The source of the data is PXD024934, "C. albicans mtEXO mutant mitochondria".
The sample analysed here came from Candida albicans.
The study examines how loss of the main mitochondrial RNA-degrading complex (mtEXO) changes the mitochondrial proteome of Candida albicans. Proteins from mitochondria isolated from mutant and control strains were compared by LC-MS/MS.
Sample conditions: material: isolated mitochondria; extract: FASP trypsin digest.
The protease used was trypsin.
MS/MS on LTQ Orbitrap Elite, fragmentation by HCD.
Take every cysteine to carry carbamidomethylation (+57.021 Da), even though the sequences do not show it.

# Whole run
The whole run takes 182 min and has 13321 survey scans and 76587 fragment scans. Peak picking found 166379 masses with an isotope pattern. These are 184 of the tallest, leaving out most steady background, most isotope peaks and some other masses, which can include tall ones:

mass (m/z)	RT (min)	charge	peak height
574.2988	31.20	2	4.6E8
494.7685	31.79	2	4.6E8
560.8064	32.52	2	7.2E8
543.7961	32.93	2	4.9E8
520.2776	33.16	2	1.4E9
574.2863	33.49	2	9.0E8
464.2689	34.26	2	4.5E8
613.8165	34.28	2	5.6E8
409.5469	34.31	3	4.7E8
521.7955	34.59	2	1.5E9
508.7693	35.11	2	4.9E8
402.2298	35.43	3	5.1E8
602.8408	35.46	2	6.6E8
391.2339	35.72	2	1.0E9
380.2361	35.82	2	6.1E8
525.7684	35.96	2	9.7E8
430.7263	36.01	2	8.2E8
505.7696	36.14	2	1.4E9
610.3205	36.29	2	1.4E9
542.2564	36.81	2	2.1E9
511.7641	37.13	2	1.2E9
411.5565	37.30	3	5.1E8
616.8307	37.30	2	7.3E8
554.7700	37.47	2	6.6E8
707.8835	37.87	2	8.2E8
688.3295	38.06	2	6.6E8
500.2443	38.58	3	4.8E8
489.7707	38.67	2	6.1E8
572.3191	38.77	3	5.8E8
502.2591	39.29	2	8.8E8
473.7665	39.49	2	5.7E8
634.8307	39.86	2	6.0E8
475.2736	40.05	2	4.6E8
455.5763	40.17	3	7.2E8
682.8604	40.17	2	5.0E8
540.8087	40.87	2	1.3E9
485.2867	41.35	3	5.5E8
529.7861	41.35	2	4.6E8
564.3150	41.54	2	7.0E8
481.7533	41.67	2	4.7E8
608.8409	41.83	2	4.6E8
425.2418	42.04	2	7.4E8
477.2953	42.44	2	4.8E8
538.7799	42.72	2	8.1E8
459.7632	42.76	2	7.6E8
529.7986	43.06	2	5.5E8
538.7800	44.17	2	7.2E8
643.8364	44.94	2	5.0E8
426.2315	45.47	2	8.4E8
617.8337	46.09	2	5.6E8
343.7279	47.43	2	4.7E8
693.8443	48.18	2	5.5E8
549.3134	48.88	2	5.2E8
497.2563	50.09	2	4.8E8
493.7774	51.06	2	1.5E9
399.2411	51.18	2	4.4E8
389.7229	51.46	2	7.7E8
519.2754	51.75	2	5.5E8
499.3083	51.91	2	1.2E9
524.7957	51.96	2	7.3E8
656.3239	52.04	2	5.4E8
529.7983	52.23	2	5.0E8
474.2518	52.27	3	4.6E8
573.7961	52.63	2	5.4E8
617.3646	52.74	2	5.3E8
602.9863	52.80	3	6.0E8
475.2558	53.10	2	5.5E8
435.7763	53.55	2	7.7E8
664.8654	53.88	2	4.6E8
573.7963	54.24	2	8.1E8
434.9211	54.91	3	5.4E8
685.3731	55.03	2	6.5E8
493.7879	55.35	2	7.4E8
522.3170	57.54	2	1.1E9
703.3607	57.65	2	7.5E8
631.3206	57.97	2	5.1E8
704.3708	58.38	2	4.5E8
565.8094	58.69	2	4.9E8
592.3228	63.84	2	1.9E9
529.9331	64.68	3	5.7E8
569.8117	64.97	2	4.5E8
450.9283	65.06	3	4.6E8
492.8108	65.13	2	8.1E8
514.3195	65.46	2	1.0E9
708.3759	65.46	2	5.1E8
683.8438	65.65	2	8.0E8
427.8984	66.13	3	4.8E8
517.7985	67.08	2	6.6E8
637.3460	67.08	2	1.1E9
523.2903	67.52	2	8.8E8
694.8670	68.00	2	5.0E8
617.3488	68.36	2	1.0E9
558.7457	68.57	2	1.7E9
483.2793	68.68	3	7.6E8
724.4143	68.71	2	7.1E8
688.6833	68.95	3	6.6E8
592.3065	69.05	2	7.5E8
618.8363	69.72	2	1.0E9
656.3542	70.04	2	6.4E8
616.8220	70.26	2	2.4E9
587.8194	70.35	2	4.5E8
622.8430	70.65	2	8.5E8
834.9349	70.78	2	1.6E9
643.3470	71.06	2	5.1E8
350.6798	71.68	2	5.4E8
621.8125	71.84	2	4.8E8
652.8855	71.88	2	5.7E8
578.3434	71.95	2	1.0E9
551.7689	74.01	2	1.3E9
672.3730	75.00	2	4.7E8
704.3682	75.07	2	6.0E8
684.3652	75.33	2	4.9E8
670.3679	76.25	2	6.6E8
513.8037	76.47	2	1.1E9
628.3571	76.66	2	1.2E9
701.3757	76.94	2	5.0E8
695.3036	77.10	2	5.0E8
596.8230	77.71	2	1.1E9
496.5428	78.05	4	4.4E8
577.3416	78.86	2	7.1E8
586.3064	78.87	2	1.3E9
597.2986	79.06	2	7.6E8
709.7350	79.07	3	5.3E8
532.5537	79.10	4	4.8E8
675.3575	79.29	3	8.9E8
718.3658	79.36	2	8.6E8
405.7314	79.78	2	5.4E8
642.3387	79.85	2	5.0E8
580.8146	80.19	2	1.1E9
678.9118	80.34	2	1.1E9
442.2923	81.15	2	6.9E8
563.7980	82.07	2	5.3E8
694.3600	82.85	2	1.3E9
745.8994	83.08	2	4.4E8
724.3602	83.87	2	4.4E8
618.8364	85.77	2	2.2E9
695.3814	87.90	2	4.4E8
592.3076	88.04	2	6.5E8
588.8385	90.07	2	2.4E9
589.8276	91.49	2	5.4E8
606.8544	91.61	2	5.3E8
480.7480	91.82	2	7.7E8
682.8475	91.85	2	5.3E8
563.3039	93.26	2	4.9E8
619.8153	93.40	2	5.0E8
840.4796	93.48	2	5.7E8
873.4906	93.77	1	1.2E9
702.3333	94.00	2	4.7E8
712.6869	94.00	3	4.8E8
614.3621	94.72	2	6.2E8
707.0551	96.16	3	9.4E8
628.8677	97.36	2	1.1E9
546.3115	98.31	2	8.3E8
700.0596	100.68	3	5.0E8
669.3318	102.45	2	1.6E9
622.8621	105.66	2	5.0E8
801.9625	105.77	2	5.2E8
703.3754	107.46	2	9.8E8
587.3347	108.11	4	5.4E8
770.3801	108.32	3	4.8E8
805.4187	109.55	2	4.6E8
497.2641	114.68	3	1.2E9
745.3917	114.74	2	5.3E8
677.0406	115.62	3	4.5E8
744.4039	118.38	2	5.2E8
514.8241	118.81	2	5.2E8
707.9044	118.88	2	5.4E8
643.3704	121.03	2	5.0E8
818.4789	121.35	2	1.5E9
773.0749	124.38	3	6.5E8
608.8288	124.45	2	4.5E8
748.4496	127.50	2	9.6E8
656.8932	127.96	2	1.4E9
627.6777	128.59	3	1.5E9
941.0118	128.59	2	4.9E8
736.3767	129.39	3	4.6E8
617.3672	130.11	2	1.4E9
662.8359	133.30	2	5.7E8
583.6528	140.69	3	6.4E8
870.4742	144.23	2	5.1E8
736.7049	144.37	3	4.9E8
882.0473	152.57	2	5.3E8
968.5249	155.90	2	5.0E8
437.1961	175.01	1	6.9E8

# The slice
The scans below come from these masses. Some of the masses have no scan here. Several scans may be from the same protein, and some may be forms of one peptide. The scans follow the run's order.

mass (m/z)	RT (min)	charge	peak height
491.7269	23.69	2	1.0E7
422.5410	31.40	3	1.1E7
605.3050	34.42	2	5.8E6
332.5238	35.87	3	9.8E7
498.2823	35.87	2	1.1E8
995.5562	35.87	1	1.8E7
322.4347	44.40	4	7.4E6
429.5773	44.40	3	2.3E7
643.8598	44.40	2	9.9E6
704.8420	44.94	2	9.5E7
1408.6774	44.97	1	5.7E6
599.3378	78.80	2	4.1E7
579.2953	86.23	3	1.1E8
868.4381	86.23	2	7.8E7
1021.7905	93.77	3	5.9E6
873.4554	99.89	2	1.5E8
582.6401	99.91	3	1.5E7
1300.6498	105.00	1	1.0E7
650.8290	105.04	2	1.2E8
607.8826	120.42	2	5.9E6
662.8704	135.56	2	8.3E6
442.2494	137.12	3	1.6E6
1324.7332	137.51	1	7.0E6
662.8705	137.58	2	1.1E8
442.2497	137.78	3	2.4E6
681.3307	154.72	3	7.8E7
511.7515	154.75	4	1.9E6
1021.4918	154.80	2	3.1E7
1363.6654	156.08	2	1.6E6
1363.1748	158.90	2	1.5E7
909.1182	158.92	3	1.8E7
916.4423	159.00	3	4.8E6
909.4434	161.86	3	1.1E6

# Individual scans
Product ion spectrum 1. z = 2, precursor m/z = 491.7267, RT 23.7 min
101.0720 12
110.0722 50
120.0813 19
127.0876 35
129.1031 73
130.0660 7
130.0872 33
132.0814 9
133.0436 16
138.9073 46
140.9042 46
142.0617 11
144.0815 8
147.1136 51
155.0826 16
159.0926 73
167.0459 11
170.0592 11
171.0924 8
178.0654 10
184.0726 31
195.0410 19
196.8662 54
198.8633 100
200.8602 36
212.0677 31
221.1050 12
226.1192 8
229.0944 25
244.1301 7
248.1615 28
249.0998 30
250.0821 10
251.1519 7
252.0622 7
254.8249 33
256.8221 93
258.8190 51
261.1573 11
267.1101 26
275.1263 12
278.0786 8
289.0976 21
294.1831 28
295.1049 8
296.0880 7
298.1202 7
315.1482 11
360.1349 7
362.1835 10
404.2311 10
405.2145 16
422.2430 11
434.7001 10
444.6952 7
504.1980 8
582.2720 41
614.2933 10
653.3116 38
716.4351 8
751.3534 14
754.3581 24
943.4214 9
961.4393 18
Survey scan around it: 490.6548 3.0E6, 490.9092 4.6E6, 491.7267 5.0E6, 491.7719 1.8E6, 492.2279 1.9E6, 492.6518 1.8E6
Call: NNTACQFK
Conf.: 0.99
Competing matches: nothing close
Protein: NADH dehydrogenase [ubiquinone] iron-sulfur protein 3, mitochondrial (ALI1, A0A1D8PJ73)
Fragment assignments: 101.0720 Q immonium; 120.0813 F immonium; 129.1031 y1-H2O; 130.0872 y1-NH3; 133.0436 C(cam) immonium; 147.1136 y1; 212.0677 b2-NH3; 229.0944 b2; 294.1831 y2; 360.1349 internal ACQ; 404.2311 y3-H2O; 405.2145 y3-NH3; 422.2430 y3; 582.2720 y4; 653.3116 y5; 754.3581 y6

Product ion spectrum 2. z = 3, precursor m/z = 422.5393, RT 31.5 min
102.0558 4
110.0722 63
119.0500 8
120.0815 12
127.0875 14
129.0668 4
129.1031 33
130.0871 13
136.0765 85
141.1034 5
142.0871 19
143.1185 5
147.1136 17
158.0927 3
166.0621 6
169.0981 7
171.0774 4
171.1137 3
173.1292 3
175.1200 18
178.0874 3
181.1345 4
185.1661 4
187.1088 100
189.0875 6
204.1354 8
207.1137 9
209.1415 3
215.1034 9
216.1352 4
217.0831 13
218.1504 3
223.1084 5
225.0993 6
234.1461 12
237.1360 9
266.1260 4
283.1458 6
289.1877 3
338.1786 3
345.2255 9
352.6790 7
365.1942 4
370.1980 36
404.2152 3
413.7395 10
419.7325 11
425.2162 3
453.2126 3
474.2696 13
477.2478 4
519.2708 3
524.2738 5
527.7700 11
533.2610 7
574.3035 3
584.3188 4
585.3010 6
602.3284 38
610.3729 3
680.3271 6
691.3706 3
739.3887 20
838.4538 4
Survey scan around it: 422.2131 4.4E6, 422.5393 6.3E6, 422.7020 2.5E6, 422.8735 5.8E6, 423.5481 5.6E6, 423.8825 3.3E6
Call: YSSEDHSIISK
Conf.: 0.25
Competing matches: nothing close
Protein: diacylglycerol cholinephosphotransferase (EPT1, Q59M00), if the peptide is right
Fragment assignments: 102.0558 E immonium; 110.0722 H immonium; 129.1031 y1-H2O; 130.0871 y1-NH3; 136.0765 Y immonium; 147.1136 y1; 216.1352 y2-H2O; 223.1084 a2; 234.1461 y2; 453.2126 internal DHSI

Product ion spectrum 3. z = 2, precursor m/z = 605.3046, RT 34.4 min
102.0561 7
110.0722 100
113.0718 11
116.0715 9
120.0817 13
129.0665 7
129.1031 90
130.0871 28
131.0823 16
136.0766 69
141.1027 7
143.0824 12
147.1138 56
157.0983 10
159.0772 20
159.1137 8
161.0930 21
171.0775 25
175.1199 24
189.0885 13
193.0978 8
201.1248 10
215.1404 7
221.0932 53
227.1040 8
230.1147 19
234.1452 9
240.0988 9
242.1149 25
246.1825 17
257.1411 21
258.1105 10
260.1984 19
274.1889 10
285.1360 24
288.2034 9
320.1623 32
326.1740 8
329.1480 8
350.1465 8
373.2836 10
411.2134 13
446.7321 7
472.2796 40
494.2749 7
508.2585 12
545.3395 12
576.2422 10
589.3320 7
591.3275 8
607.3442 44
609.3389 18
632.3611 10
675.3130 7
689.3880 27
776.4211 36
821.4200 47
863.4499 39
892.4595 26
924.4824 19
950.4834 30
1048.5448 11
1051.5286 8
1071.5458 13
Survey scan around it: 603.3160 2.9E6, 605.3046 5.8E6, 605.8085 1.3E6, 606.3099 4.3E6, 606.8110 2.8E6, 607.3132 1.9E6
Call: ASTSSSGSGDLLK
Conf.: 0.99
Competing matches: nothing close
Protein: Anthranilate phosphoribosyltransferase (TRP4, A0A1D8PMR2)
Fragment assignments: 129.1031 y1-H2O; 130.0871 y1-NH3; 131.0823 a2; 147.1138 y1; 159.0772 b2; 242.1149 b3-H2O; 260.1984 y2; 329.1480 b4-H2O; 373.2836 y3; 632.3611 y6; 689.3880 y7; 776.4211 y8; 863.4499 y9; 950.4834 y10; 1051.5286 y11

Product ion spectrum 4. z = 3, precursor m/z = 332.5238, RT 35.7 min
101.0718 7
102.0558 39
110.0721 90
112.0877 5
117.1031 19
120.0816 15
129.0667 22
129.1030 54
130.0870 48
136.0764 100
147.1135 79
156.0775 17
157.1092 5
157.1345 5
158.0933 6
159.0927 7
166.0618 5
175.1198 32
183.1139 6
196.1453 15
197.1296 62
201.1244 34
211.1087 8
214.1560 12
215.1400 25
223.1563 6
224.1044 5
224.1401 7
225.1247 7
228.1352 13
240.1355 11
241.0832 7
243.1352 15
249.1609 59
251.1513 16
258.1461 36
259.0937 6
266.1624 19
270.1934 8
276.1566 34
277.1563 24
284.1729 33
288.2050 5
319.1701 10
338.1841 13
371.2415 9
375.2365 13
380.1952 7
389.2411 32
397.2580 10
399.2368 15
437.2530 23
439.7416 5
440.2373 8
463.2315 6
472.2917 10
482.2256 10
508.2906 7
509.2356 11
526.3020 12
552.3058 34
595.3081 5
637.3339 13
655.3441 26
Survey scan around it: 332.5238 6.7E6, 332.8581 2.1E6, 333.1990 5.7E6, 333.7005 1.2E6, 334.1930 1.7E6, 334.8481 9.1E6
Call: VQIEELHK
Conf.: 0.99
Competing matches: nothing close
Protein: NADH dehydrogenase [ubiquinone] iron-sulfur protein 3, mitochondrial (ALI1, A0A1D8PJ73)
Fragment assignments: 101.0718 Q immonium; 102.0558 E immonium; 110.0721 H immonium; 129.1030 y1-H2O; 130.0870 y1-NH3; 147.1135 y1; 211.1087 b2-NH3; 228.1352 b2; 266.1624 y2-H2O; 284.1729 y2; 319.1701 y5-H2O^2+; 380.1952 internal ELH; 397.2580 y3; 439.7416 y7-H2O^2+; 440.2373 y7-NH3^2+; 508.2906 y4-H2O; 509.2356 internal EELH; 526.3020 y4; 637.3339 y5-H2O; 655.3441 y5

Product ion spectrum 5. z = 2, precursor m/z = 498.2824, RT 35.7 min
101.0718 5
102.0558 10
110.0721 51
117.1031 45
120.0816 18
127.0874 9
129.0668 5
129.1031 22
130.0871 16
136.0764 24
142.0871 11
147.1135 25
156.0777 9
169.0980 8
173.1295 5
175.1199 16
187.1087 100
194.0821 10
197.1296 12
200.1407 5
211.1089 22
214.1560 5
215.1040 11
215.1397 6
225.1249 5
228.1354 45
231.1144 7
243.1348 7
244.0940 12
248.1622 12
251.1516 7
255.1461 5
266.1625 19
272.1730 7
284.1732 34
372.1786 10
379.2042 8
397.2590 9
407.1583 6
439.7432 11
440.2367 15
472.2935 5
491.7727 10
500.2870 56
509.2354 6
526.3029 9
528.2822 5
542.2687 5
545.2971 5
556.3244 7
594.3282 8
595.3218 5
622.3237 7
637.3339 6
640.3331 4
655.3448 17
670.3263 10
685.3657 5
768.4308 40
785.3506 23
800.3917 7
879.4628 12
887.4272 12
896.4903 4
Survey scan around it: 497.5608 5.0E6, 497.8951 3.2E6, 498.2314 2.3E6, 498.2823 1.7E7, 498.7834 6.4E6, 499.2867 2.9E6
The same neutral mass as scan 4, at another charge and at about the same time. Recurring here: that scan's b2, y1, y2, y3, y4 and y5.
Call: VQIEELHK
Conf.: 0.99
Competing matches: nothing close
Protein: NADH dehydrogenase [ubiquinone] iron-sulfur protein 3, mitochondrial (ALI1, A0A1D8PJ73)
Fragment assignments: 101.0718 Q immonium; 102.0558 E immonium; 110.0721 H immonium; 129.1031 y1-H2O; 130.0871 y1-NH3; 147.1135 y1; 200.1407 a2; 211.1089 b2-NH3; 228.1354 b2; 266.1625 y2-H2O; 284.1732 y2; 372.1786 internal IEE; 397.2590 y3; 439.7432 y7-H2O^2+; 440.2367 y7-NH3^2+; 509.2354 internal EELH; 526.3029 y4; 637.3339 y5-H2O; 655.3448 y5; 768.4308 y6; 879.4628 y7-NH3; 896.4903 y7

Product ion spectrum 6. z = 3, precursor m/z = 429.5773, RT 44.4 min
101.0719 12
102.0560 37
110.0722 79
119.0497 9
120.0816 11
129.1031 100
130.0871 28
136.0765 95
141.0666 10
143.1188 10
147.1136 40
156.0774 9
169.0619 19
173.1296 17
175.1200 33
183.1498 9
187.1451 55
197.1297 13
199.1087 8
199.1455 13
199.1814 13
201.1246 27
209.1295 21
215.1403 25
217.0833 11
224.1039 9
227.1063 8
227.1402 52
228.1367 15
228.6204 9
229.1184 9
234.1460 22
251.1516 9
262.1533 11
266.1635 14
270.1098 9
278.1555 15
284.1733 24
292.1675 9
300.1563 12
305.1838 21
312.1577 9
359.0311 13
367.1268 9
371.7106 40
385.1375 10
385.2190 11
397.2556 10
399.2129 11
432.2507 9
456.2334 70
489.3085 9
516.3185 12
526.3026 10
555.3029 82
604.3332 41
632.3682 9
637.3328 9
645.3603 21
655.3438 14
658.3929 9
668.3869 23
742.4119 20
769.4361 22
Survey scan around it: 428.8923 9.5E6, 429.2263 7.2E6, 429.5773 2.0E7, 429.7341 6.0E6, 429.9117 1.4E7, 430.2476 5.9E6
Compared with scan 5, the neutral mass is about 291.16 Da heavier. Shared peaks include that scan's y1, y2, y3, y4 and y5.
Call: YKVQIEELHK
Conf.: 0.99
Competing matches: nothing close
Protein: NADH dehydrogenase [ubiquinone] iron-sulfur protein 3, mitochondrial (ALI1, A0A1D8PJ73)
Fragment assignments: 101.0719 Q immonium; 102.0560 E immonium; 110.0722 H immonium; 129.1031 y1-H2O; 130.0871 y1-NH3; 136.0765 Y immonium; 147.1136 y1; 266.1635 y2-H2O; 284.1733 y2; 292.1675 b2; 397.2556 y3; 526.3026 y4; 637.3328 y5-H2O; 655.3438 y5
Likely interfering peptide: EGTDLTIVGHSR, 3+, precursor 428.89. Ions: 175.1200 y1; 262.1533 y2; 399.2129 y3; 456.2334 y4; 555.3029 y5; 668.3869 y6; 769.4361 y7

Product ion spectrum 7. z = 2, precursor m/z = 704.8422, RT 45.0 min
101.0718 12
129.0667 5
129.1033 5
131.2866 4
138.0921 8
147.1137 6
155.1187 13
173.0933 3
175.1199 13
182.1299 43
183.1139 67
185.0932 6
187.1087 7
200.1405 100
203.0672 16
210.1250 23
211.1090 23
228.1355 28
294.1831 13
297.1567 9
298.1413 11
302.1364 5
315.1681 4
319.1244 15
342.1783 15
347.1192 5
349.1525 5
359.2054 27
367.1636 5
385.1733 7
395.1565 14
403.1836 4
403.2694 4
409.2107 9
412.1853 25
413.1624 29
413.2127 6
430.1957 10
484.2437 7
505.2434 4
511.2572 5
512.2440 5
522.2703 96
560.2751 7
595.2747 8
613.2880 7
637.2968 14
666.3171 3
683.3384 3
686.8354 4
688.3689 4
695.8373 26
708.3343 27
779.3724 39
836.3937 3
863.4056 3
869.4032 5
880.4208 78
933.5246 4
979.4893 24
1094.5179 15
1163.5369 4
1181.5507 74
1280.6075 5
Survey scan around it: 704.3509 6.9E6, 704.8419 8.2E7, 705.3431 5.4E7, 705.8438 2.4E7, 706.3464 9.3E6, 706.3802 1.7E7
Call: QVSDVTAADYPSR
Conf.: 0.99
Competing matches: nothing close
Protein: NADH dehydrogenase [ubiquinone] iron-sulfur protein 3, mitochondrial (ALI1, A0A1D8PJ73)
Fragment assignments: 101.0718 a1; 173.0933 internal TA; 175.1199 y1; 185.0932 internal PS; 187.1087 internal VS; 200.1405 a2; 203.0672 internal SD; 210.1250 b2-H2O; 211.1090 b2-NH3; 228.1355 b2; 297.1567 b3-H2O; 298.1413 b3-NH3; 302.1364 internal VSD; 315.1681 b3; 342.1783 y3-NH3; 359.2054 y3; 403.1836 internal SDVT; 412.1853 b4-H2O; 430.1957 b4; 505.2434 y4-NH3; 511.2572 b5-H2O; 522.2703 y4; 613.2880 b6-NH3; 637.2968 y5; 683.3384 b7-H2O; 695.8373 precursor-H2O^2+; 708.3343 y6; 779.3724 y7; 869.4032 b9-H2O; 880.4208 y8; 979.4893 y9; 1094.5179 y10; 1163.5369 y11-H2O; 1181.5507 y11; 1280.6075 y12

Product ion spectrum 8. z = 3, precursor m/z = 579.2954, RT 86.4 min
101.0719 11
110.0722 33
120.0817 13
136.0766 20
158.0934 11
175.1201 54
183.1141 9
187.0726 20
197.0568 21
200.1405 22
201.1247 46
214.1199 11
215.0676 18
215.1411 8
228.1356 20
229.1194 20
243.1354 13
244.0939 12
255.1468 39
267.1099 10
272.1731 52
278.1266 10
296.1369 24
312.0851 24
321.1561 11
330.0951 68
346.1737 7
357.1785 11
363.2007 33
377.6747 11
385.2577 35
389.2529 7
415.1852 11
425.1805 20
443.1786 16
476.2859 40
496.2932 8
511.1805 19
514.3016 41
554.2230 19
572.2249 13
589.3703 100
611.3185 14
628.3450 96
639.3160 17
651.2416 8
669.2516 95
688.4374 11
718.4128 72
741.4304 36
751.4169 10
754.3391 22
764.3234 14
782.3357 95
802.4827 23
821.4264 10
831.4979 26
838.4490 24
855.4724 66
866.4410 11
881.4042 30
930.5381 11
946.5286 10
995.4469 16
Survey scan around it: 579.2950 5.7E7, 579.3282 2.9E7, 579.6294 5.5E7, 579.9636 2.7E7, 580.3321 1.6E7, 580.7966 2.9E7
Call: SAHEEDLVNLNELPR
Conf.: 0.99
Competing matches: nothing close
Protein: NADH dehydrogenase [ubiquinone] iron-sulfur protein 3, mitochondrial (ALI1, A0A1D8PJ73)
Fragment assignments: 110.0722 H immonium; 158.0934 y1-NH3; 175.1201 y1; 200.1405 internal NL-CO; 201.1247 internal DL-CO; 214.1199 internal VN; 215.1411 internal EL-CO; 228.1356 internal NL; 229.1194 internal DL; 243.1354 internal EL; 244.0939 internal NE; 255.1468 y2-NH3; 267.1099 internal HE; 272.1731 y2; 278.1266 b3-H2O; 296.1369 b3; 357.1785 internal LNE; 385.2577 y3; 425.1805 b4; 496.2932 y4-H2O; 511.1805 internal HEED; 514.3016 y4; 554.2230 b5; 611.3185 y5-NH3; 628.3450 y5; 651.2416 b6-H2O; 669.2516 b6; 741.4304 y6; 754.3391 a7; 764.3234 b7-H2O; 782.3357 b7; 838.4490 y7-NH3; 855.4724 y7; 881.4042 b8; 995.4469 b9

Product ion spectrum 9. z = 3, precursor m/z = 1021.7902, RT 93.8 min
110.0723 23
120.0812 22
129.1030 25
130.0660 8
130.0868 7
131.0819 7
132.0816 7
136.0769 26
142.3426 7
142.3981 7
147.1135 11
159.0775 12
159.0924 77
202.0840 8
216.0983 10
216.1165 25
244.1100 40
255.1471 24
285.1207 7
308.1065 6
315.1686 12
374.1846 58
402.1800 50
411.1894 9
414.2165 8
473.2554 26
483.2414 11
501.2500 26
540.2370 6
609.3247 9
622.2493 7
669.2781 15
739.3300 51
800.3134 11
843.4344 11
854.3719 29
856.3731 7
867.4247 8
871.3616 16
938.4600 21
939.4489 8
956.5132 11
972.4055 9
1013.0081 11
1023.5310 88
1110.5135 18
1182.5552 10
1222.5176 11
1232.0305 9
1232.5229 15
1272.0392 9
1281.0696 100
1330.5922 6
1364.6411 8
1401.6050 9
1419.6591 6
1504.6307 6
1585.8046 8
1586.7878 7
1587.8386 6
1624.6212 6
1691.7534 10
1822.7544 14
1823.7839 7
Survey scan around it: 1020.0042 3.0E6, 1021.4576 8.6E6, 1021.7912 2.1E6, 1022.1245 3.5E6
Call: no confident match

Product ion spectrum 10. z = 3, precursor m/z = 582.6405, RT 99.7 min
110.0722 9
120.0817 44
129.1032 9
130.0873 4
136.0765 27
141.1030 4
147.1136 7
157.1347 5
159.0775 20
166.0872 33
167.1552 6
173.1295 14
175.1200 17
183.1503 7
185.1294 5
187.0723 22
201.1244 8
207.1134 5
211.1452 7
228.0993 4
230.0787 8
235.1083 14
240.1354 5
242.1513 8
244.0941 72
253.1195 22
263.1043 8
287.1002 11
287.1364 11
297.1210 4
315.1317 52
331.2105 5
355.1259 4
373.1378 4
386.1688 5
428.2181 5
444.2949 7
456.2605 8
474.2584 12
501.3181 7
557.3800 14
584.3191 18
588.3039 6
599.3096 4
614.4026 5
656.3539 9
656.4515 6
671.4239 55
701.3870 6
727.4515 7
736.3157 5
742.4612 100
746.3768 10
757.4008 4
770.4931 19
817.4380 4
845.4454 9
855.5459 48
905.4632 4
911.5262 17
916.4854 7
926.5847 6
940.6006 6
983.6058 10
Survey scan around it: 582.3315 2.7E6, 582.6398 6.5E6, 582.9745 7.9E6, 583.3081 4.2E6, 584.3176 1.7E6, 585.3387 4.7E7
Call: SLEENYVPLINPTEK
Conf.: 0.90
Competing matches: nothing close
Protein: NADH dehydrogenase [ubiquinone] iron-sulfur protein 3, mitochondrial (ALI1, A0A1D8PJ73)
Fragment assignments: 129.1032 y1-H2O; 130.0873 y1-NH3; 136.0765 Y immonium; 147.1136 y1; 173.1295 a2; 201.1244 b2; 474.2584 y4; 588.3039 y5; 701.3870 y6; 736.3157 b6; 911.5262 y8

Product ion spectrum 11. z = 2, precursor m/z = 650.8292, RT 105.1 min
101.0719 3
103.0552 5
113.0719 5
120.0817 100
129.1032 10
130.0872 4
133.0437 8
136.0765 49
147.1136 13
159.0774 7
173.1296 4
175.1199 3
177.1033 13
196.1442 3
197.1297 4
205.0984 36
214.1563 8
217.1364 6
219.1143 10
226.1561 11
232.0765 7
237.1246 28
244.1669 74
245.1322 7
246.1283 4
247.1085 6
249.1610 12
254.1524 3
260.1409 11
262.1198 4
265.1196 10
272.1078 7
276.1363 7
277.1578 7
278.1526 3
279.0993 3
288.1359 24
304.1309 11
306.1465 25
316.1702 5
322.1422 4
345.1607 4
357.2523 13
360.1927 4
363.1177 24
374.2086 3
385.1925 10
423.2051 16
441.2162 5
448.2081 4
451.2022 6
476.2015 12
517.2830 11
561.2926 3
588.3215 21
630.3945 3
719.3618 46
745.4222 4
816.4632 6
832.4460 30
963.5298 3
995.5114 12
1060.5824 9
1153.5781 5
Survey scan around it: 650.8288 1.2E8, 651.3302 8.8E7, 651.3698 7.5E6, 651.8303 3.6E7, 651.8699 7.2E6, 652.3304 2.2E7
Call: FGTYIMACLPK
Conf.: 0.99
Competing matches: nothing close
Protein: NADH dehydrogenase [ubiquinone] iron-sulfur protein 3, mitochondrial (ALI1, A0A1D8PJ73)
Fragment assignments: 120.0817 F immonium; 129.1032 y1-H2O; 130.0872 y1-NH3; 133.0437 C(cam) immonium; 136.0765 Y immonium; 147.1136 y1; 159.0774 internal GT; 177.1033 a2; 205.0984 b2; 217.1364 internal IM-CO; 226.1561 y2-H2O; 232.0765 internal AC; 237.1246 internal TY-CO; 244.1669 y2; 245.1322 internal IM; 247.1085 internal TY-H2O; 249.1610 internal YI-CO; 265.1196 internal TY; 277.1578 internal YI; 278.1526 a3; 288.1359 b3-H2O; 304.1309 internal GTY-H2O; 306.1465 b3; 316.1702 internal IMA; 322.1422 internal GTY; 345.1607 internal ACL; 357.2523 y3; 363.1177 internal MAC; 451.2022 b4-H2O; 476.2015 internal IMAC; 517.2830 y4; 588.3215 y5; 719.3618 y6; 832.4460 y7; 995.5114 y8; 1153.5781 y10

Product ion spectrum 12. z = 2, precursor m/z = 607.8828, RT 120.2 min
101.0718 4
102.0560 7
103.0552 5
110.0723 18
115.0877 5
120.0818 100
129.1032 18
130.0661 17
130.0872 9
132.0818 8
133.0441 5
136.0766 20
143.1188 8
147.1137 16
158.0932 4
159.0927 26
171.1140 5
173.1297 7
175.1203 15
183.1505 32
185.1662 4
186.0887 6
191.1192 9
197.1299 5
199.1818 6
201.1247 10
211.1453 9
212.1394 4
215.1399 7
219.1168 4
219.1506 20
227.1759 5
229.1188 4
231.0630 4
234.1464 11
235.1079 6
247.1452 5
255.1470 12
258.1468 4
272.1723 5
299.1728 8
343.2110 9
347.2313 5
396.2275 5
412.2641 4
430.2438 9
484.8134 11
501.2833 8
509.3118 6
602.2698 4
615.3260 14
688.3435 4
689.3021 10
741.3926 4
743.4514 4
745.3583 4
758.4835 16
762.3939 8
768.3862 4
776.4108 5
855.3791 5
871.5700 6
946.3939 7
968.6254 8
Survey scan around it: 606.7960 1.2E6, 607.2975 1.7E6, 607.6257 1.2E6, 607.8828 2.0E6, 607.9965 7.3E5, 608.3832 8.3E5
Call: FVPIGQLILSK
Conf.: 0.99
Competing matches: nothing close
Protein: diacylglycerol cholinephosphotransferase (EPT1, Q59M00)
Fragment assignments: 101.0718 Q immonium; 120.0818 F immonium; 129.1032 y1-H2O; 130.0872 y1-NH3; 147.1137 y1; 219.1506 a2; 234.1464 y2; 247.1452 b2; 299.1728 internal IGQ; 347.2313 y3; 396.2275 internal PIGQ; 484.8134 y9^2+; 509.3118 internal PIGQL; 758.4835 y7; 871.5700 y8; 968.6254 y9

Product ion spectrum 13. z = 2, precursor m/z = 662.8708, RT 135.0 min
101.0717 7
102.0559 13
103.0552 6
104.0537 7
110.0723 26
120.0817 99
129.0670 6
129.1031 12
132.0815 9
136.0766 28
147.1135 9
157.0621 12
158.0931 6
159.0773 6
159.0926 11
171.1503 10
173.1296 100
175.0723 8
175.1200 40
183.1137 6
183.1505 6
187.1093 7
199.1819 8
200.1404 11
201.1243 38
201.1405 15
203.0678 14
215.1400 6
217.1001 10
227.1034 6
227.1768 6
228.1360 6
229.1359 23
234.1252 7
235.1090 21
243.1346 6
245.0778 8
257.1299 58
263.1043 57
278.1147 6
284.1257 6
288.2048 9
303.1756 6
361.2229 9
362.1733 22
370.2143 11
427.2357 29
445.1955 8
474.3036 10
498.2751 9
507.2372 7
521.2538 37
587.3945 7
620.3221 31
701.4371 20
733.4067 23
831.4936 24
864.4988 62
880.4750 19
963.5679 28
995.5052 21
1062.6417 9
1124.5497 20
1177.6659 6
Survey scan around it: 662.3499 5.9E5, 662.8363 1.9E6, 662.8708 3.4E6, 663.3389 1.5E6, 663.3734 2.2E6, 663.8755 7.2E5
Call: FDVVYNLLSVR
Conf.: 0.99
Competing matches: nothing close
Protein: NADH dehydrogenase [ubiquinone] iron-sulfur protein 3, mitochondrial (ALI1, A0A1D8PJ73)
Fragment assignments: 120.0817 F immonium; 136.0766 Y immonium; 158.0931 y1-NH3; 175.1200 y1; 235.1090 a2; 263.1043 b2; 361.2229 y3; 362.1733 b3; 474.3036 y4; 587.3945 y5; 701.4371 y6; 864.4988 y7; 963.5679 y8; 1062.6417 y9; 1177.6659 y10
Likely interfering peptide: SLEDFLVSMQR, 2+, precursor 662.84. Ions: 201.1243 b2; 445.1955 b4; 521.2538 y4; 620.3221 y5; 733.4067 y6; 880.4750 y7; 995.5052 y8; 1124.5497 y9

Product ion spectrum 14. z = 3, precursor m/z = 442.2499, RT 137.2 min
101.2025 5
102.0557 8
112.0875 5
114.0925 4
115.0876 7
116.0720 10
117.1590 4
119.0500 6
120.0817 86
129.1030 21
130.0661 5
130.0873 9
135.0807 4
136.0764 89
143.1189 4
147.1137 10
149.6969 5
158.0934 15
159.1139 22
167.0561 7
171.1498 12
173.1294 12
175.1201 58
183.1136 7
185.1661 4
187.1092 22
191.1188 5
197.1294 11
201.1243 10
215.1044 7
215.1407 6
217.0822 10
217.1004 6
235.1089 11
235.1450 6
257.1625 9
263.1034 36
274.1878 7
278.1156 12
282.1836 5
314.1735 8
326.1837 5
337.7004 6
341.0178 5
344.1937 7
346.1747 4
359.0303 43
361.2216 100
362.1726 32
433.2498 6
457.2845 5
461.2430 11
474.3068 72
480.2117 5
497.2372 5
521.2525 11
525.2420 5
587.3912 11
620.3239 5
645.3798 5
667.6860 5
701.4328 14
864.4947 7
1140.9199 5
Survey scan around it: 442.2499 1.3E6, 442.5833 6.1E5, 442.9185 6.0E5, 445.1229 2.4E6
The same neutral mass as scan 13, in a different charge state, but 2 min later. Recurring here: that scan's b2, b3, y1, y3, y4, y5, y6 and y7.
Call: FDVVYNLLSVR
Conf.: 0.99
Competing matches: nothing close
Protein: NADH dehydrogenase [ubiquinone] iron-sulfur protein 3, mitochondrial (ALI1, A0A1D8PJ73)
Fragment assignments: 112.0875 R-NH3 immonium; 120.0817 F immonium; 136.0764 Y immonium; 158.0934 y1-NH3; 159.1139 internal SV-CO; 173.1294 internal LS-CO; 175.1201 y1; 183.1136 internal LS-H2O; 187.1092 internal SV; 201.1243 internal LS; 215.1044 internal DV; 235.1089 a2; 257.1625 y2-NH3; 263.1034 b2; 274.1878 y2; 278.1156 internal YN; 314.1735 internal DVV; 344.1937 y3-NH3; 361.2216 y3; 362.1726 b3; 433.2498 a4; 457.2845 y4-NH3; 461.2430 b4; 474.3068 y4; 587.3912 y5; 701.4328 y6; 864.4947 y7

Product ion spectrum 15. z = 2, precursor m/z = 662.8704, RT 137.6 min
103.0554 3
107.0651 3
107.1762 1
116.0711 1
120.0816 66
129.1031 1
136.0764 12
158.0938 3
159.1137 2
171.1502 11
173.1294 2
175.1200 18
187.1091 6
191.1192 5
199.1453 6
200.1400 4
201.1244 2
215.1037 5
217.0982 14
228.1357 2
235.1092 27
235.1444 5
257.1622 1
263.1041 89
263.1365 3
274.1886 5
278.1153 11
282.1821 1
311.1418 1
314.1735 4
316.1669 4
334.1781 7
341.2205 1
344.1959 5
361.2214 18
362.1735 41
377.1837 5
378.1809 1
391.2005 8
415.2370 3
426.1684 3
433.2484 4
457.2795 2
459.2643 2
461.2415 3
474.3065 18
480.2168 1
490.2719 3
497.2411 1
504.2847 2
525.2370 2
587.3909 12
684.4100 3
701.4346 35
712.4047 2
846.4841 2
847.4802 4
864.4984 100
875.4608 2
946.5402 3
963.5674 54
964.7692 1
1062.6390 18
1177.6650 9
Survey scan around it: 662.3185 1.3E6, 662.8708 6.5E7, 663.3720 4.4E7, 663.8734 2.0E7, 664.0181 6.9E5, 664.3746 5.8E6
Same precursor as scan 13, but 3 min later. The peaks in common include scan 13's y3, y4, y5, y6, y7, y8, y9 and y10.
Call: FDVVYNLLSVR
Conf.: 0.99
Competing matches: nothing close
Protein: NADH dehydrogenase [ubiquinone] iron-sulfur protein 3, mitochondrial (ALI1, A0A1D8PJ73)
Fragment assignments: 120.0816 F immonium; 136.0764 Y immonium; 158.0938 y1-NH3; 159.1137 internal SV-CO; 171.1502 internal VV-CO; 173.1294 internal LS-CO; 175.1200 y1; 187.1091 internal SV; 199.1453 internal VV; 200.1400 internal NL-CO; 201.1244 internal LS; 215.1037 internal DV; 228.1357 internal NL; 235.1092 a2; 257.1622 y2-NH3; 263.1041 b2; 274.1886 y2; 278.1153 internal YN; 314.1735 internal DVV; 334.1781 a3; 341.2205 internal NLL; 344.1959 y3-NH3; 361.2214 y3; 362.1735 b3; 377.1837 internal VYN; 391.2005 internal YNL; 433.2484 a4; 457.2795 y4-NH3; 461.2415 b4; 474.3065 y4; 490.2719 internal VYNL; 504.2847 internal YNLL; 587.3909 y5; 684.4100 y6-NH3; 701.4346 y6; 846.4841 y7-H2O; 847.4802 y7-NH3; 864.4984 y7; 946.5402 y8-NH3; 963.5674 y8; 1062.6390 y9; 1177.6650 y10

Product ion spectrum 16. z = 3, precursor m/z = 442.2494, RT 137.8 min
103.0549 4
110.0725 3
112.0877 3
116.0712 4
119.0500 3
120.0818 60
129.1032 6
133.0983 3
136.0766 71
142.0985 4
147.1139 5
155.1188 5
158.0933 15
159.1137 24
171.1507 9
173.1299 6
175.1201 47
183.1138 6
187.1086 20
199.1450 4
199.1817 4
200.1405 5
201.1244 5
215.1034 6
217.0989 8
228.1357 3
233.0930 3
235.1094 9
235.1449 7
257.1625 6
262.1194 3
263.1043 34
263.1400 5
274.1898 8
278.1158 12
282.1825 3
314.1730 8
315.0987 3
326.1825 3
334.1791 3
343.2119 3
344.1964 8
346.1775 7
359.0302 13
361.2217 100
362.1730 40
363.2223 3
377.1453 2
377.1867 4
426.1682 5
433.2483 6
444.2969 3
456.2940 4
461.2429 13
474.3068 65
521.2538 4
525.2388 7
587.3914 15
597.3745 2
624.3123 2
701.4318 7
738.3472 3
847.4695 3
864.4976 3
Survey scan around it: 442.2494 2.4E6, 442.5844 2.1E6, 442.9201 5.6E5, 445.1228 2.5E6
Same neutral mass as scan 15, in a different charge state and at about the same time. Recurring here: that scan's b4, y1, y2, y3, y4, y5, y6 and y7.
Call: FDVVYNLLSVR
Conf.: 0.99
Competing matches: nothing close
Protein: NADH dehydrogenase [ubiquinone] iron-sulfur protein 3, mitochondrial (ALI1, A0A1D8PJ73)
Fragment assignments: 112.0877 R-NH3 immonium; 120.0818 F immonium; 136.0766 Y immonium; 158.0933 y1-NH3; 159.1137 internal SV-CO; 171.1507 internal VV-CO; 173.1299 internal LS-CO; 175.1201 y1; 183.1138 internal LS-H2O; 187.1086 internal SV; 199.1450 internal VV; 200.1405 internal NL-CO; 201.1244 internal LS; 215.1034 internal DV; 228.1357 internal NL; 235.1094 a2; 235.1449 internal VY-CO; 257.1625 y2-NH3; 263.1043 b2; 263.1400 internal VY; 274.1898 y2; 278.1158 internal YN; 314.1730 internal DVV; 334.1791 a3; 343.2119 y3-H2O; 344.1964 y3-NH3; 361.2217 y3; 362.1730 b3; 377.1867 internal VYN; 433.2483 a4; 456.2940 y4-H2O; 461.2429 b4; 474.3068 y4; 587.3914 y5; 624.3123 b5; 701.4318 y6; 738.3472 b6; 847.4695 y7-NH3; 864.4976 y7

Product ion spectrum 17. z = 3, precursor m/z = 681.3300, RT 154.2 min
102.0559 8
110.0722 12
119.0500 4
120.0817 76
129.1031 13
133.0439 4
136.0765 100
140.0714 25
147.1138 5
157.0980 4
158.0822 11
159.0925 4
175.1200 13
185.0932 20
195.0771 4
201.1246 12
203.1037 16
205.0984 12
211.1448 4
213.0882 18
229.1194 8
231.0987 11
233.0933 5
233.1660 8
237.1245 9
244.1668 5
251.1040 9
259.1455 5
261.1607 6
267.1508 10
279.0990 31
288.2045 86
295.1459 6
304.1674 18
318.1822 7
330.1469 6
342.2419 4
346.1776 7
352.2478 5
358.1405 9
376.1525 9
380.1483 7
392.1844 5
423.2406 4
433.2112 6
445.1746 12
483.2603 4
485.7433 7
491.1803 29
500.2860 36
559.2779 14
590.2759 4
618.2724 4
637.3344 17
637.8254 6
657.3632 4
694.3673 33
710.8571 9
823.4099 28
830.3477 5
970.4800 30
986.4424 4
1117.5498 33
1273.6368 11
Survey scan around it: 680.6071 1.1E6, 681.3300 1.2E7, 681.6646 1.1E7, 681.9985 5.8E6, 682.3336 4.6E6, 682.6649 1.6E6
Call: ETYDLFGVFFEGHPDLR
Conf.: 0.99
Competing matches: nothing close
Protein: NADH dehydrogenase [ubiquinone] iron-sulfur protein 3, mitochondrial (ALI1, A0A1D8PJ73)
Fragment assignments: 102.0559 a1; 110.0722 H immonium; 120.0817 F immonium; 129.1031 internal GV-CO; 136.0765 Y immonium; 157.0980 internal GV; 175.1200 y1; 201.1246 internal DL-CO; 203.1037 a2; 205.0984 internal FG; 213.0882 b2-H2O; 229.1194 internal DL; 231.0987 b2; 233.1660 internal LF-CO; 251.1040 internal YD-CO; 261.1607 internal LF; 267.1508 internal FF-CO; 279.0990 internal YD; 288.2045 y2; 295.1459 internal FF; 304.1674 internal FGV; 318.1822 internal LFG; 376.1525 b3-H2O; 380.1483 internal TYD; 392.1844 internal YDL; 433.2112 internal DLFG; 483.2603 y4-NH3; 485.7433 y8^2+; 491.1803 b4-H2O; 500.2860 y4; 559.2779 y9^2+; 694.3673 y6; 710.8571 y12^2+; 823.4099 y7; 970.4800 y8; 1117.5498 y9; 1273.6368 y11

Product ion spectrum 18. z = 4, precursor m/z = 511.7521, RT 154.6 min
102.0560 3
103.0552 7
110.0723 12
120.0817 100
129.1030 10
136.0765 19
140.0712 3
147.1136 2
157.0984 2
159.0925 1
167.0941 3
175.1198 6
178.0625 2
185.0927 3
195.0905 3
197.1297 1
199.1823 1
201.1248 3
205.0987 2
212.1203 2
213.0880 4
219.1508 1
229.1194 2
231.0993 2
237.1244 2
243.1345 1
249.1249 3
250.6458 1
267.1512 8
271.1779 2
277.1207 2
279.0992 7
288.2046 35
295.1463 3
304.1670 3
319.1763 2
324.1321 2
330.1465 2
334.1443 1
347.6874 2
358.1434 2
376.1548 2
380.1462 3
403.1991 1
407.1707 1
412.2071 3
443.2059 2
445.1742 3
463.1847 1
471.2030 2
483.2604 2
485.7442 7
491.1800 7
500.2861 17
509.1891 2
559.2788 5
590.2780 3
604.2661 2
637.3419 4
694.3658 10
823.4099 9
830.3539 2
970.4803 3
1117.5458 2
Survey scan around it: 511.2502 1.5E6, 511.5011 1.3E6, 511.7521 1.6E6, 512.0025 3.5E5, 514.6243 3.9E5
Call: ETYDLFGVFFEGHPDLR via the M+2 peak
Conf.: 0.99
Competing matches: nothing close
Protein: NADH dehydrogenase [ubiquinone] iron-sulfur protein 3, mitochondrial (ALI1, A0A1D8PJ73)
Fragment assignments: 102.0560 a1; 110.0723 H immonium; 120.0817 F immonium; 129.1030 internal GV-CO; 136.0765 Y immonium; 157.0984 internal GV; 167.0941 internal GH-CO; 175.1198 y1; 195.0905 internal GH; 201.1248 internal DL-CO; 205.0987 internal FG; 213.0880 b2-H2O; 229.1194 internal DL; 231.0993 b2; 249.1249 internal FE-CO; 250.6458 y4^2+; 267.1512 internal FF-CO; 271.1779 y2-NH3; 277.1207 internal FE; 279.0992 internal YD; 288.2046 y2; 295.1463 internal FF; 304.1670 internal FGV; 319.1763 y5^2+; 324.1321 internal EGH; 334.1443 internal FEG; 347.6874 y6^2+; 376.1548 b3-H2O; 380.1462 internal TYD; 403.1991 y7-H2O^2+; 407.1707 internal GHPD; 412.2071 y7^2+; 471.2030 internal FEGH; 483.2604 y4-NH3; 485.7442 y8^2+; 491.1800 b4-H2O; 500.2861 y4; 509.1891 b4; 559.2788 y9^2+; 604.2661 b5-H2O; 637.3419 y5; 694.3658 y6; 823.4099 y7; 970.4803 y8; 1117.5458 y9

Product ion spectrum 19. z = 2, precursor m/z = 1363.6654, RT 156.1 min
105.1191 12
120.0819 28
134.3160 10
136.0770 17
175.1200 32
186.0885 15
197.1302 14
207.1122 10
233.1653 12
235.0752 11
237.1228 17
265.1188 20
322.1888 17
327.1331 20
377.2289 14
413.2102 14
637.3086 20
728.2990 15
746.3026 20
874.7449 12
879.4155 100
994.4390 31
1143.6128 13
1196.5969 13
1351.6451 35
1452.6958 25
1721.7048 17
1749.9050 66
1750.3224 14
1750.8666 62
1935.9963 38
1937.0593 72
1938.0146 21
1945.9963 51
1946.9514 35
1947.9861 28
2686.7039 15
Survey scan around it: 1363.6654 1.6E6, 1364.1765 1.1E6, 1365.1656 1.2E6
Call: TYANETTPVPSITPLFN[Deamidated]GANWFER
Conf.: 0.90
Competing matches: nothing close
Protein: NADH dehydrogenase [ubiquinone] iron-sulfur protein 3, mitochondrial (ALI1, A0A1D8PJ73)
Fragment assignments: 120.0819 F immonium; 136.0770 Y immonium; 175.1200 y1; 237.1228 a2; 265.1188 b2; 637.3086 y4; 879.4155 y7; 994.4390 y8; 1351.6451 y11; 1452.6958 y12; 1945.9963 y17

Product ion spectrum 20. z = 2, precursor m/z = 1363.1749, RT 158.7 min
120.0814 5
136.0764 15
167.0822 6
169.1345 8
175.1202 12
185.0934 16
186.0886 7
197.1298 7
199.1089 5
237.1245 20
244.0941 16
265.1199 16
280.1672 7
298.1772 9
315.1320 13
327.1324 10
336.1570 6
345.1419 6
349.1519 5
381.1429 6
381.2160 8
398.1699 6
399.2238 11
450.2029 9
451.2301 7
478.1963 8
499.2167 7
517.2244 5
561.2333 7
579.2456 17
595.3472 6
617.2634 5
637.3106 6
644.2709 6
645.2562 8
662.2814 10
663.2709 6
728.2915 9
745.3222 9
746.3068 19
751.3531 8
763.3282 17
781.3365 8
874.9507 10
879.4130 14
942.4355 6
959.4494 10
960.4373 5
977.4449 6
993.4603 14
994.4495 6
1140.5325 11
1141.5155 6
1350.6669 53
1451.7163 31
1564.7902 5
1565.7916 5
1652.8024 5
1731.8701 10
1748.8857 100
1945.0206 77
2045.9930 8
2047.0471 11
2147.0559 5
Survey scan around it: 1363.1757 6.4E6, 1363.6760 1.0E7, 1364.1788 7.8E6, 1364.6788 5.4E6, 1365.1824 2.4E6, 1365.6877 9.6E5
Against scan 19, this peptide measures about 0.98 Da lighter. The peaks in common include that scan's b2, y1, y4 and y7. Shifted by that mass: scan 19's y8 to 993.4603, y11 to 1350.6669, y12 to 1451.7163, y17 to 1945.0206.
Call: TYANETTPVPSITPLFNGANWFER
Conf.: 0.99
Competing matches: nothing close
Protein: NADH dehydrogenase [ubiquinone] iron-sulfur protein 3, mitochondrial (ALI1, A0A1D8PJ73)
Fragment assignments: 120.0814 F immonium; 136.0764 Y immonium; 167.0822 internal PS-H2O; 169.1345 internal PV-CO; 175.1202 y1; 185.0934 internal PS; 186.0886 internal AN; 197.1298 internal PV; 199.1089 internal TP; 237.1245 a2; 244.0941 internal NE; 265.1199 b2; 280.1672 internal TPV-H2O; 298.1772 internal TPV; 315.1320 internal ANE; 327.1324 internal NET-H2O; 336.1570 b3; 345.1419 internal NET; 349.1519 internal YAN; 381.2160 internal PVPS; 399.2238 internal TTPV; 450.2029 b4; 451.2301 y3; 478.1963 internal YANE; 561.2333 b5-H2O; 579.2456 b5; 595.3472 internal PVPSIT; 637.3106 y4; 662.2814 b6-H2O; 663.2709 b6-NH3; 751.3531 y5; 763.3282 b7-H2O; 781.3365 b7; 874.9507 y15^2+; 879.4130 y7; 959.4494 b9-H2O; 960.4373 b9-NH3; 977.4449 b9; 993.4603 y8; 1140.5325 y9; 1350.6669 y11; 1451.7163 y12; 1564.7902 y13; 1565.7916 y13 M+1; 1731.8701 y15-NH3; 1748.8857 y15; 1945.0206 y17

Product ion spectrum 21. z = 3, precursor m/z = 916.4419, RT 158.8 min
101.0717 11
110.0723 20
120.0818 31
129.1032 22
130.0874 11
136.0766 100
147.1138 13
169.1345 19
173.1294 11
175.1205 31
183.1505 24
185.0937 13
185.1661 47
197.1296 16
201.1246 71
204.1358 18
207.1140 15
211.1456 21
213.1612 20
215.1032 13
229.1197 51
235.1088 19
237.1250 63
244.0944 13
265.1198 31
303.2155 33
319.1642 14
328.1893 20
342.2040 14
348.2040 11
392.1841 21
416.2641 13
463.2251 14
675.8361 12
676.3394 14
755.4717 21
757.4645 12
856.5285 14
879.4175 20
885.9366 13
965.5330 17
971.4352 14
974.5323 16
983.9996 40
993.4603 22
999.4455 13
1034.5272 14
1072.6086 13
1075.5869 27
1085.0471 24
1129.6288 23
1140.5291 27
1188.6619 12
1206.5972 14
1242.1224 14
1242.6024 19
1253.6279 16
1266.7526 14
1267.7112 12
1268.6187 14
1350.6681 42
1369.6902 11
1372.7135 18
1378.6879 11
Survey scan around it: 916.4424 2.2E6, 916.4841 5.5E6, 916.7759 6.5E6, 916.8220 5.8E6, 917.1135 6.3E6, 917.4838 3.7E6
Call: unassigned

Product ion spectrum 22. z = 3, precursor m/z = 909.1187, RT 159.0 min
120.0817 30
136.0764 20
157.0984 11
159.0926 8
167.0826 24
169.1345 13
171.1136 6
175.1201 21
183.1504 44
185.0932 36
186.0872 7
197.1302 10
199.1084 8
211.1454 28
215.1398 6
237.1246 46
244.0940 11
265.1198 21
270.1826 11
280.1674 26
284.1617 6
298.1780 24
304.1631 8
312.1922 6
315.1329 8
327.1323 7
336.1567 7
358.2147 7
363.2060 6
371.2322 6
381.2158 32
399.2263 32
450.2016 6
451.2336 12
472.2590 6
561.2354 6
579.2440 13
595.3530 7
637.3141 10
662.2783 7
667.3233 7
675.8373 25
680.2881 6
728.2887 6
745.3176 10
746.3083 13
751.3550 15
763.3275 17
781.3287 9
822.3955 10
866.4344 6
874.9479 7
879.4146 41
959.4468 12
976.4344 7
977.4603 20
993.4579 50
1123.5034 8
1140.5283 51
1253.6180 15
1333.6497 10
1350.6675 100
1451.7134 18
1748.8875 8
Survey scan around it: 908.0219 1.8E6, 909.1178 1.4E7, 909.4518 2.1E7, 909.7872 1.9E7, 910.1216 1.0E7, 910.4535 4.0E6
Same neutral mass as scan 20, in a different charge state and at about the same time. The peaks in common include that scan's y5, y7, y8, y9, y11, y12, y15 and y15^2+.
Call: TYANETTPVPSITPLFNGANWFER
Conf.: 0.99
Competing matches: nothing close
Protein: NADH dehydrogenase [ubiquinone] iron-sulfur protein 3, mitochondrial (ALI1, A0A1D8PJ73)
Fragment assignments: 120.0817 F immonium; 136.0764 Y immonium; 157.0984 internal PS-CO; 159.0926 W immonium; 167.0826 internal PS-H2O; 169.1345 internal PV-CO; 171.1136 internal TP-CO; 175.1201 y1; 183.1504 internal PL-CO; 185.0932 internal PS; 186.0872 internal AN; 197.1302 internal PV; 199.1084 internal TP; 211.1454 internal PL; 215.1398 internal IT; 237.1246 a2; 244.0940 internal NE; 265.1198 b2; 280.1674 internal TPV-H2O; 284.1617 internal VPS; 298.1780 internal TPV; 304.1631 y2; 312.1922 internal ITP; 315.1329 internal ANE; 336.1567 b3; 358.2147 internal PLF; 381.2158 internal PVPS; 399.2263 internal TTPV; 450.2016 b4; 451.2336 y3; 472.2590 internal PLFN; 561.2354 b5-H2O; 579.2440 b5; 637.3141 y4; 662.2783 b6-H2O; 667.3233 y11-NH3^2+; 675.8373 y11^2+; 680.2881 b6; 751.3550 y5; 763.3275 b7-H2O; 822.3955 y6; 866.4344 y15-NH3^2+; 874.9479 y15^2+; 879.4146 y7; 959.4468 b9-H2O; 976.4344 y8-NH3; 977.4603 b9; 993.4579 y8; 1123.5034 y9-NH3; 1140.5283 y9; 1253.6180 y10; 1333.6497 y11-NH3; 1350.6675 y11; 1451.7134 y12; 1748.8875 y15

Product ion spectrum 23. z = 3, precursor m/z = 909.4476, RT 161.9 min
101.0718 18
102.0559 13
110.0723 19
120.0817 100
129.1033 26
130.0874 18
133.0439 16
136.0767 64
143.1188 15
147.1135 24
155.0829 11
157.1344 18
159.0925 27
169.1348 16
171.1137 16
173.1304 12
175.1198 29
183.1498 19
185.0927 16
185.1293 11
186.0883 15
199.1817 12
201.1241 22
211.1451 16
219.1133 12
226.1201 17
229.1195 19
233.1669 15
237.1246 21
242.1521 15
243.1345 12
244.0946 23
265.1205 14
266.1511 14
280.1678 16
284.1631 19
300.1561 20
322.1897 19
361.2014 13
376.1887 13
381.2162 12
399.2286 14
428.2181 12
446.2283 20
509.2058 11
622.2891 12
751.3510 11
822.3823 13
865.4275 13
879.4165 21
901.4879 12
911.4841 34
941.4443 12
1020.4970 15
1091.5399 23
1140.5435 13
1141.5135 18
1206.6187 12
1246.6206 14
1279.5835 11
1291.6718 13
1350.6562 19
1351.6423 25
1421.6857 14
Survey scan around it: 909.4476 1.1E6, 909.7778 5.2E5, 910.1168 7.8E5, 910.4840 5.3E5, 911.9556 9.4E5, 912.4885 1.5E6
Same neutral mass as scan 19, at another charge, but 6 min later. Recurring here: that scan's b2, y1, y7 and y11.
Call: TYANETTPVPSITPLFN[Deamidated]GANWFER
Conf.: 0.70
Competing matches: nothing close
Protein: NADH dehydrogenase [ubiquinone] iron-sulfur protein 3, mitochondrial (ALI1, A0A1D8PJ73), if the peptide is right
Fragment assignments: 102.0559 E immonium; 120.0817 F immonium; 136.0767 Y immonium; 159.0925 W immonium; 175.1198 y1; 226.1201 y3^2+; 237.1246 a2; 244.0946 internal N[Deamidated]GA; 265.1205 b2; 266.1511 internal VPS-H2O; 284.1631 internal VPS; 300.1561 internal TTP; 376.1887 internal LFN[Deamidated]; 381.2162 internal PVPS; 399.2286 internal TTPV; 751.3510 y5; 879.4165 y7; 1141.5135 y9; 1351.6423 y11

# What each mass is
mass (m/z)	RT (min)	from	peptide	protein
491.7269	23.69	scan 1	NNTACQFK	ALI1
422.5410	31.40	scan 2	YSSEDHSIISK (only a guess)	EPT1, if the peptide is right
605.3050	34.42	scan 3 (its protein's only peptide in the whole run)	ASTSSSGSGDLLK	TRP4 (rests on one peptide)
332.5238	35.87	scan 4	VQIEELHK	ALI1
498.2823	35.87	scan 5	VQIEELHK	ALI1
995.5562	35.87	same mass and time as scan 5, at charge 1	VQIEELHK	ALI1
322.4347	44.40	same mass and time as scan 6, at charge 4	YKVQIEELHK	ALI1
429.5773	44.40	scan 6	YKVQIEELHK	ALI1
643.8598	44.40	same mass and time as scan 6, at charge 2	YKVQIEELHK	ALI1
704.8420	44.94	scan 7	QVSDVTAADYPSR	ALI1
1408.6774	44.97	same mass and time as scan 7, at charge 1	QVSDVTAADYPSR	ALI1
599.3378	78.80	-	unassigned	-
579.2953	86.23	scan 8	SAHEEDLVNLNELPR	ALI1
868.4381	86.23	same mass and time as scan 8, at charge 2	SAHEEDLVNLNELPR	ALI1
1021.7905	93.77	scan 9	unassigned	-
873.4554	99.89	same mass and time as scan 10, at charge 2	SLEENYVPLINPTEK	ALI1
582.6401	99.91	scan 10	SLEENYVPLINPTEK	ALI1
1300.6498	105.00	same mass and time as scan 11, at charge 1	FGTYIMACLPK	ALI1
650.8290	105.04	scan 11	FGTYIMACLPK	ALI1
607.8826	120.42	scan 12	FVPIGQLILSK	EPT1
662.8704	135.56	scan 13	FDVVYNLLSVR	ALI1
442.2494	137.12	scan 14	FDVVYNLLSVR	ALI1
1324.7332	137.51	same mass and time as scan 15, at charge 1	FDVVYNLLSVR	ALI1
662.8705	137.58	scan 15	FDVVYNLLSVR	ALI1
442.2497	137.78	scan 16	FDVVYNLLSVR	ALI1
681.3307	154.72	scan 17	ETYDLFGVFFEGHPDLR	ALI1
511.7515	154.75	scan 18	ETYDLFGVFFEGHPDLR via the M+2 peak	ALI1
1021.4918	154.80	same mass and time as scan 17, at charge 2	ETYDLFGVFFEGHPDLR	ALI1
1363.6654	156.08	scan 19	TYANETTPVPSITPLFN[Deamidated]GANWFER	ALI1
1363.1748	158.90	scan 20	TYANETTPVPSITPLFNGANWFER	ALI1
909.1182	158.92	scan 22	TYANETTPVPSITPLFNGANWFER	ALI1
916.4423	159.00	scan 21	unassigned	-
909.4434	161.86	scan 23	TYANETTPVPSITPLFN[Deamidated]GANWFER (uncertain)	ALI1, if the peptide is right

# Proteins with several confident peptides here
- Scans 1, 4, 5, 6, 7, 8, 10, 11, 13, 14, 15, 16, 17, 18, 19, 20 and 22: 10 peptides of NADH dehydrogenase [ubiquinone] iron-sulfur protein 3, mitochondrial (ALI1, A0A1D8PJ73). These scans cover residues 28-42, 45-80, 110-130, 134-144 and 153-193 of its 279 residues. Scan 23 may belong here too.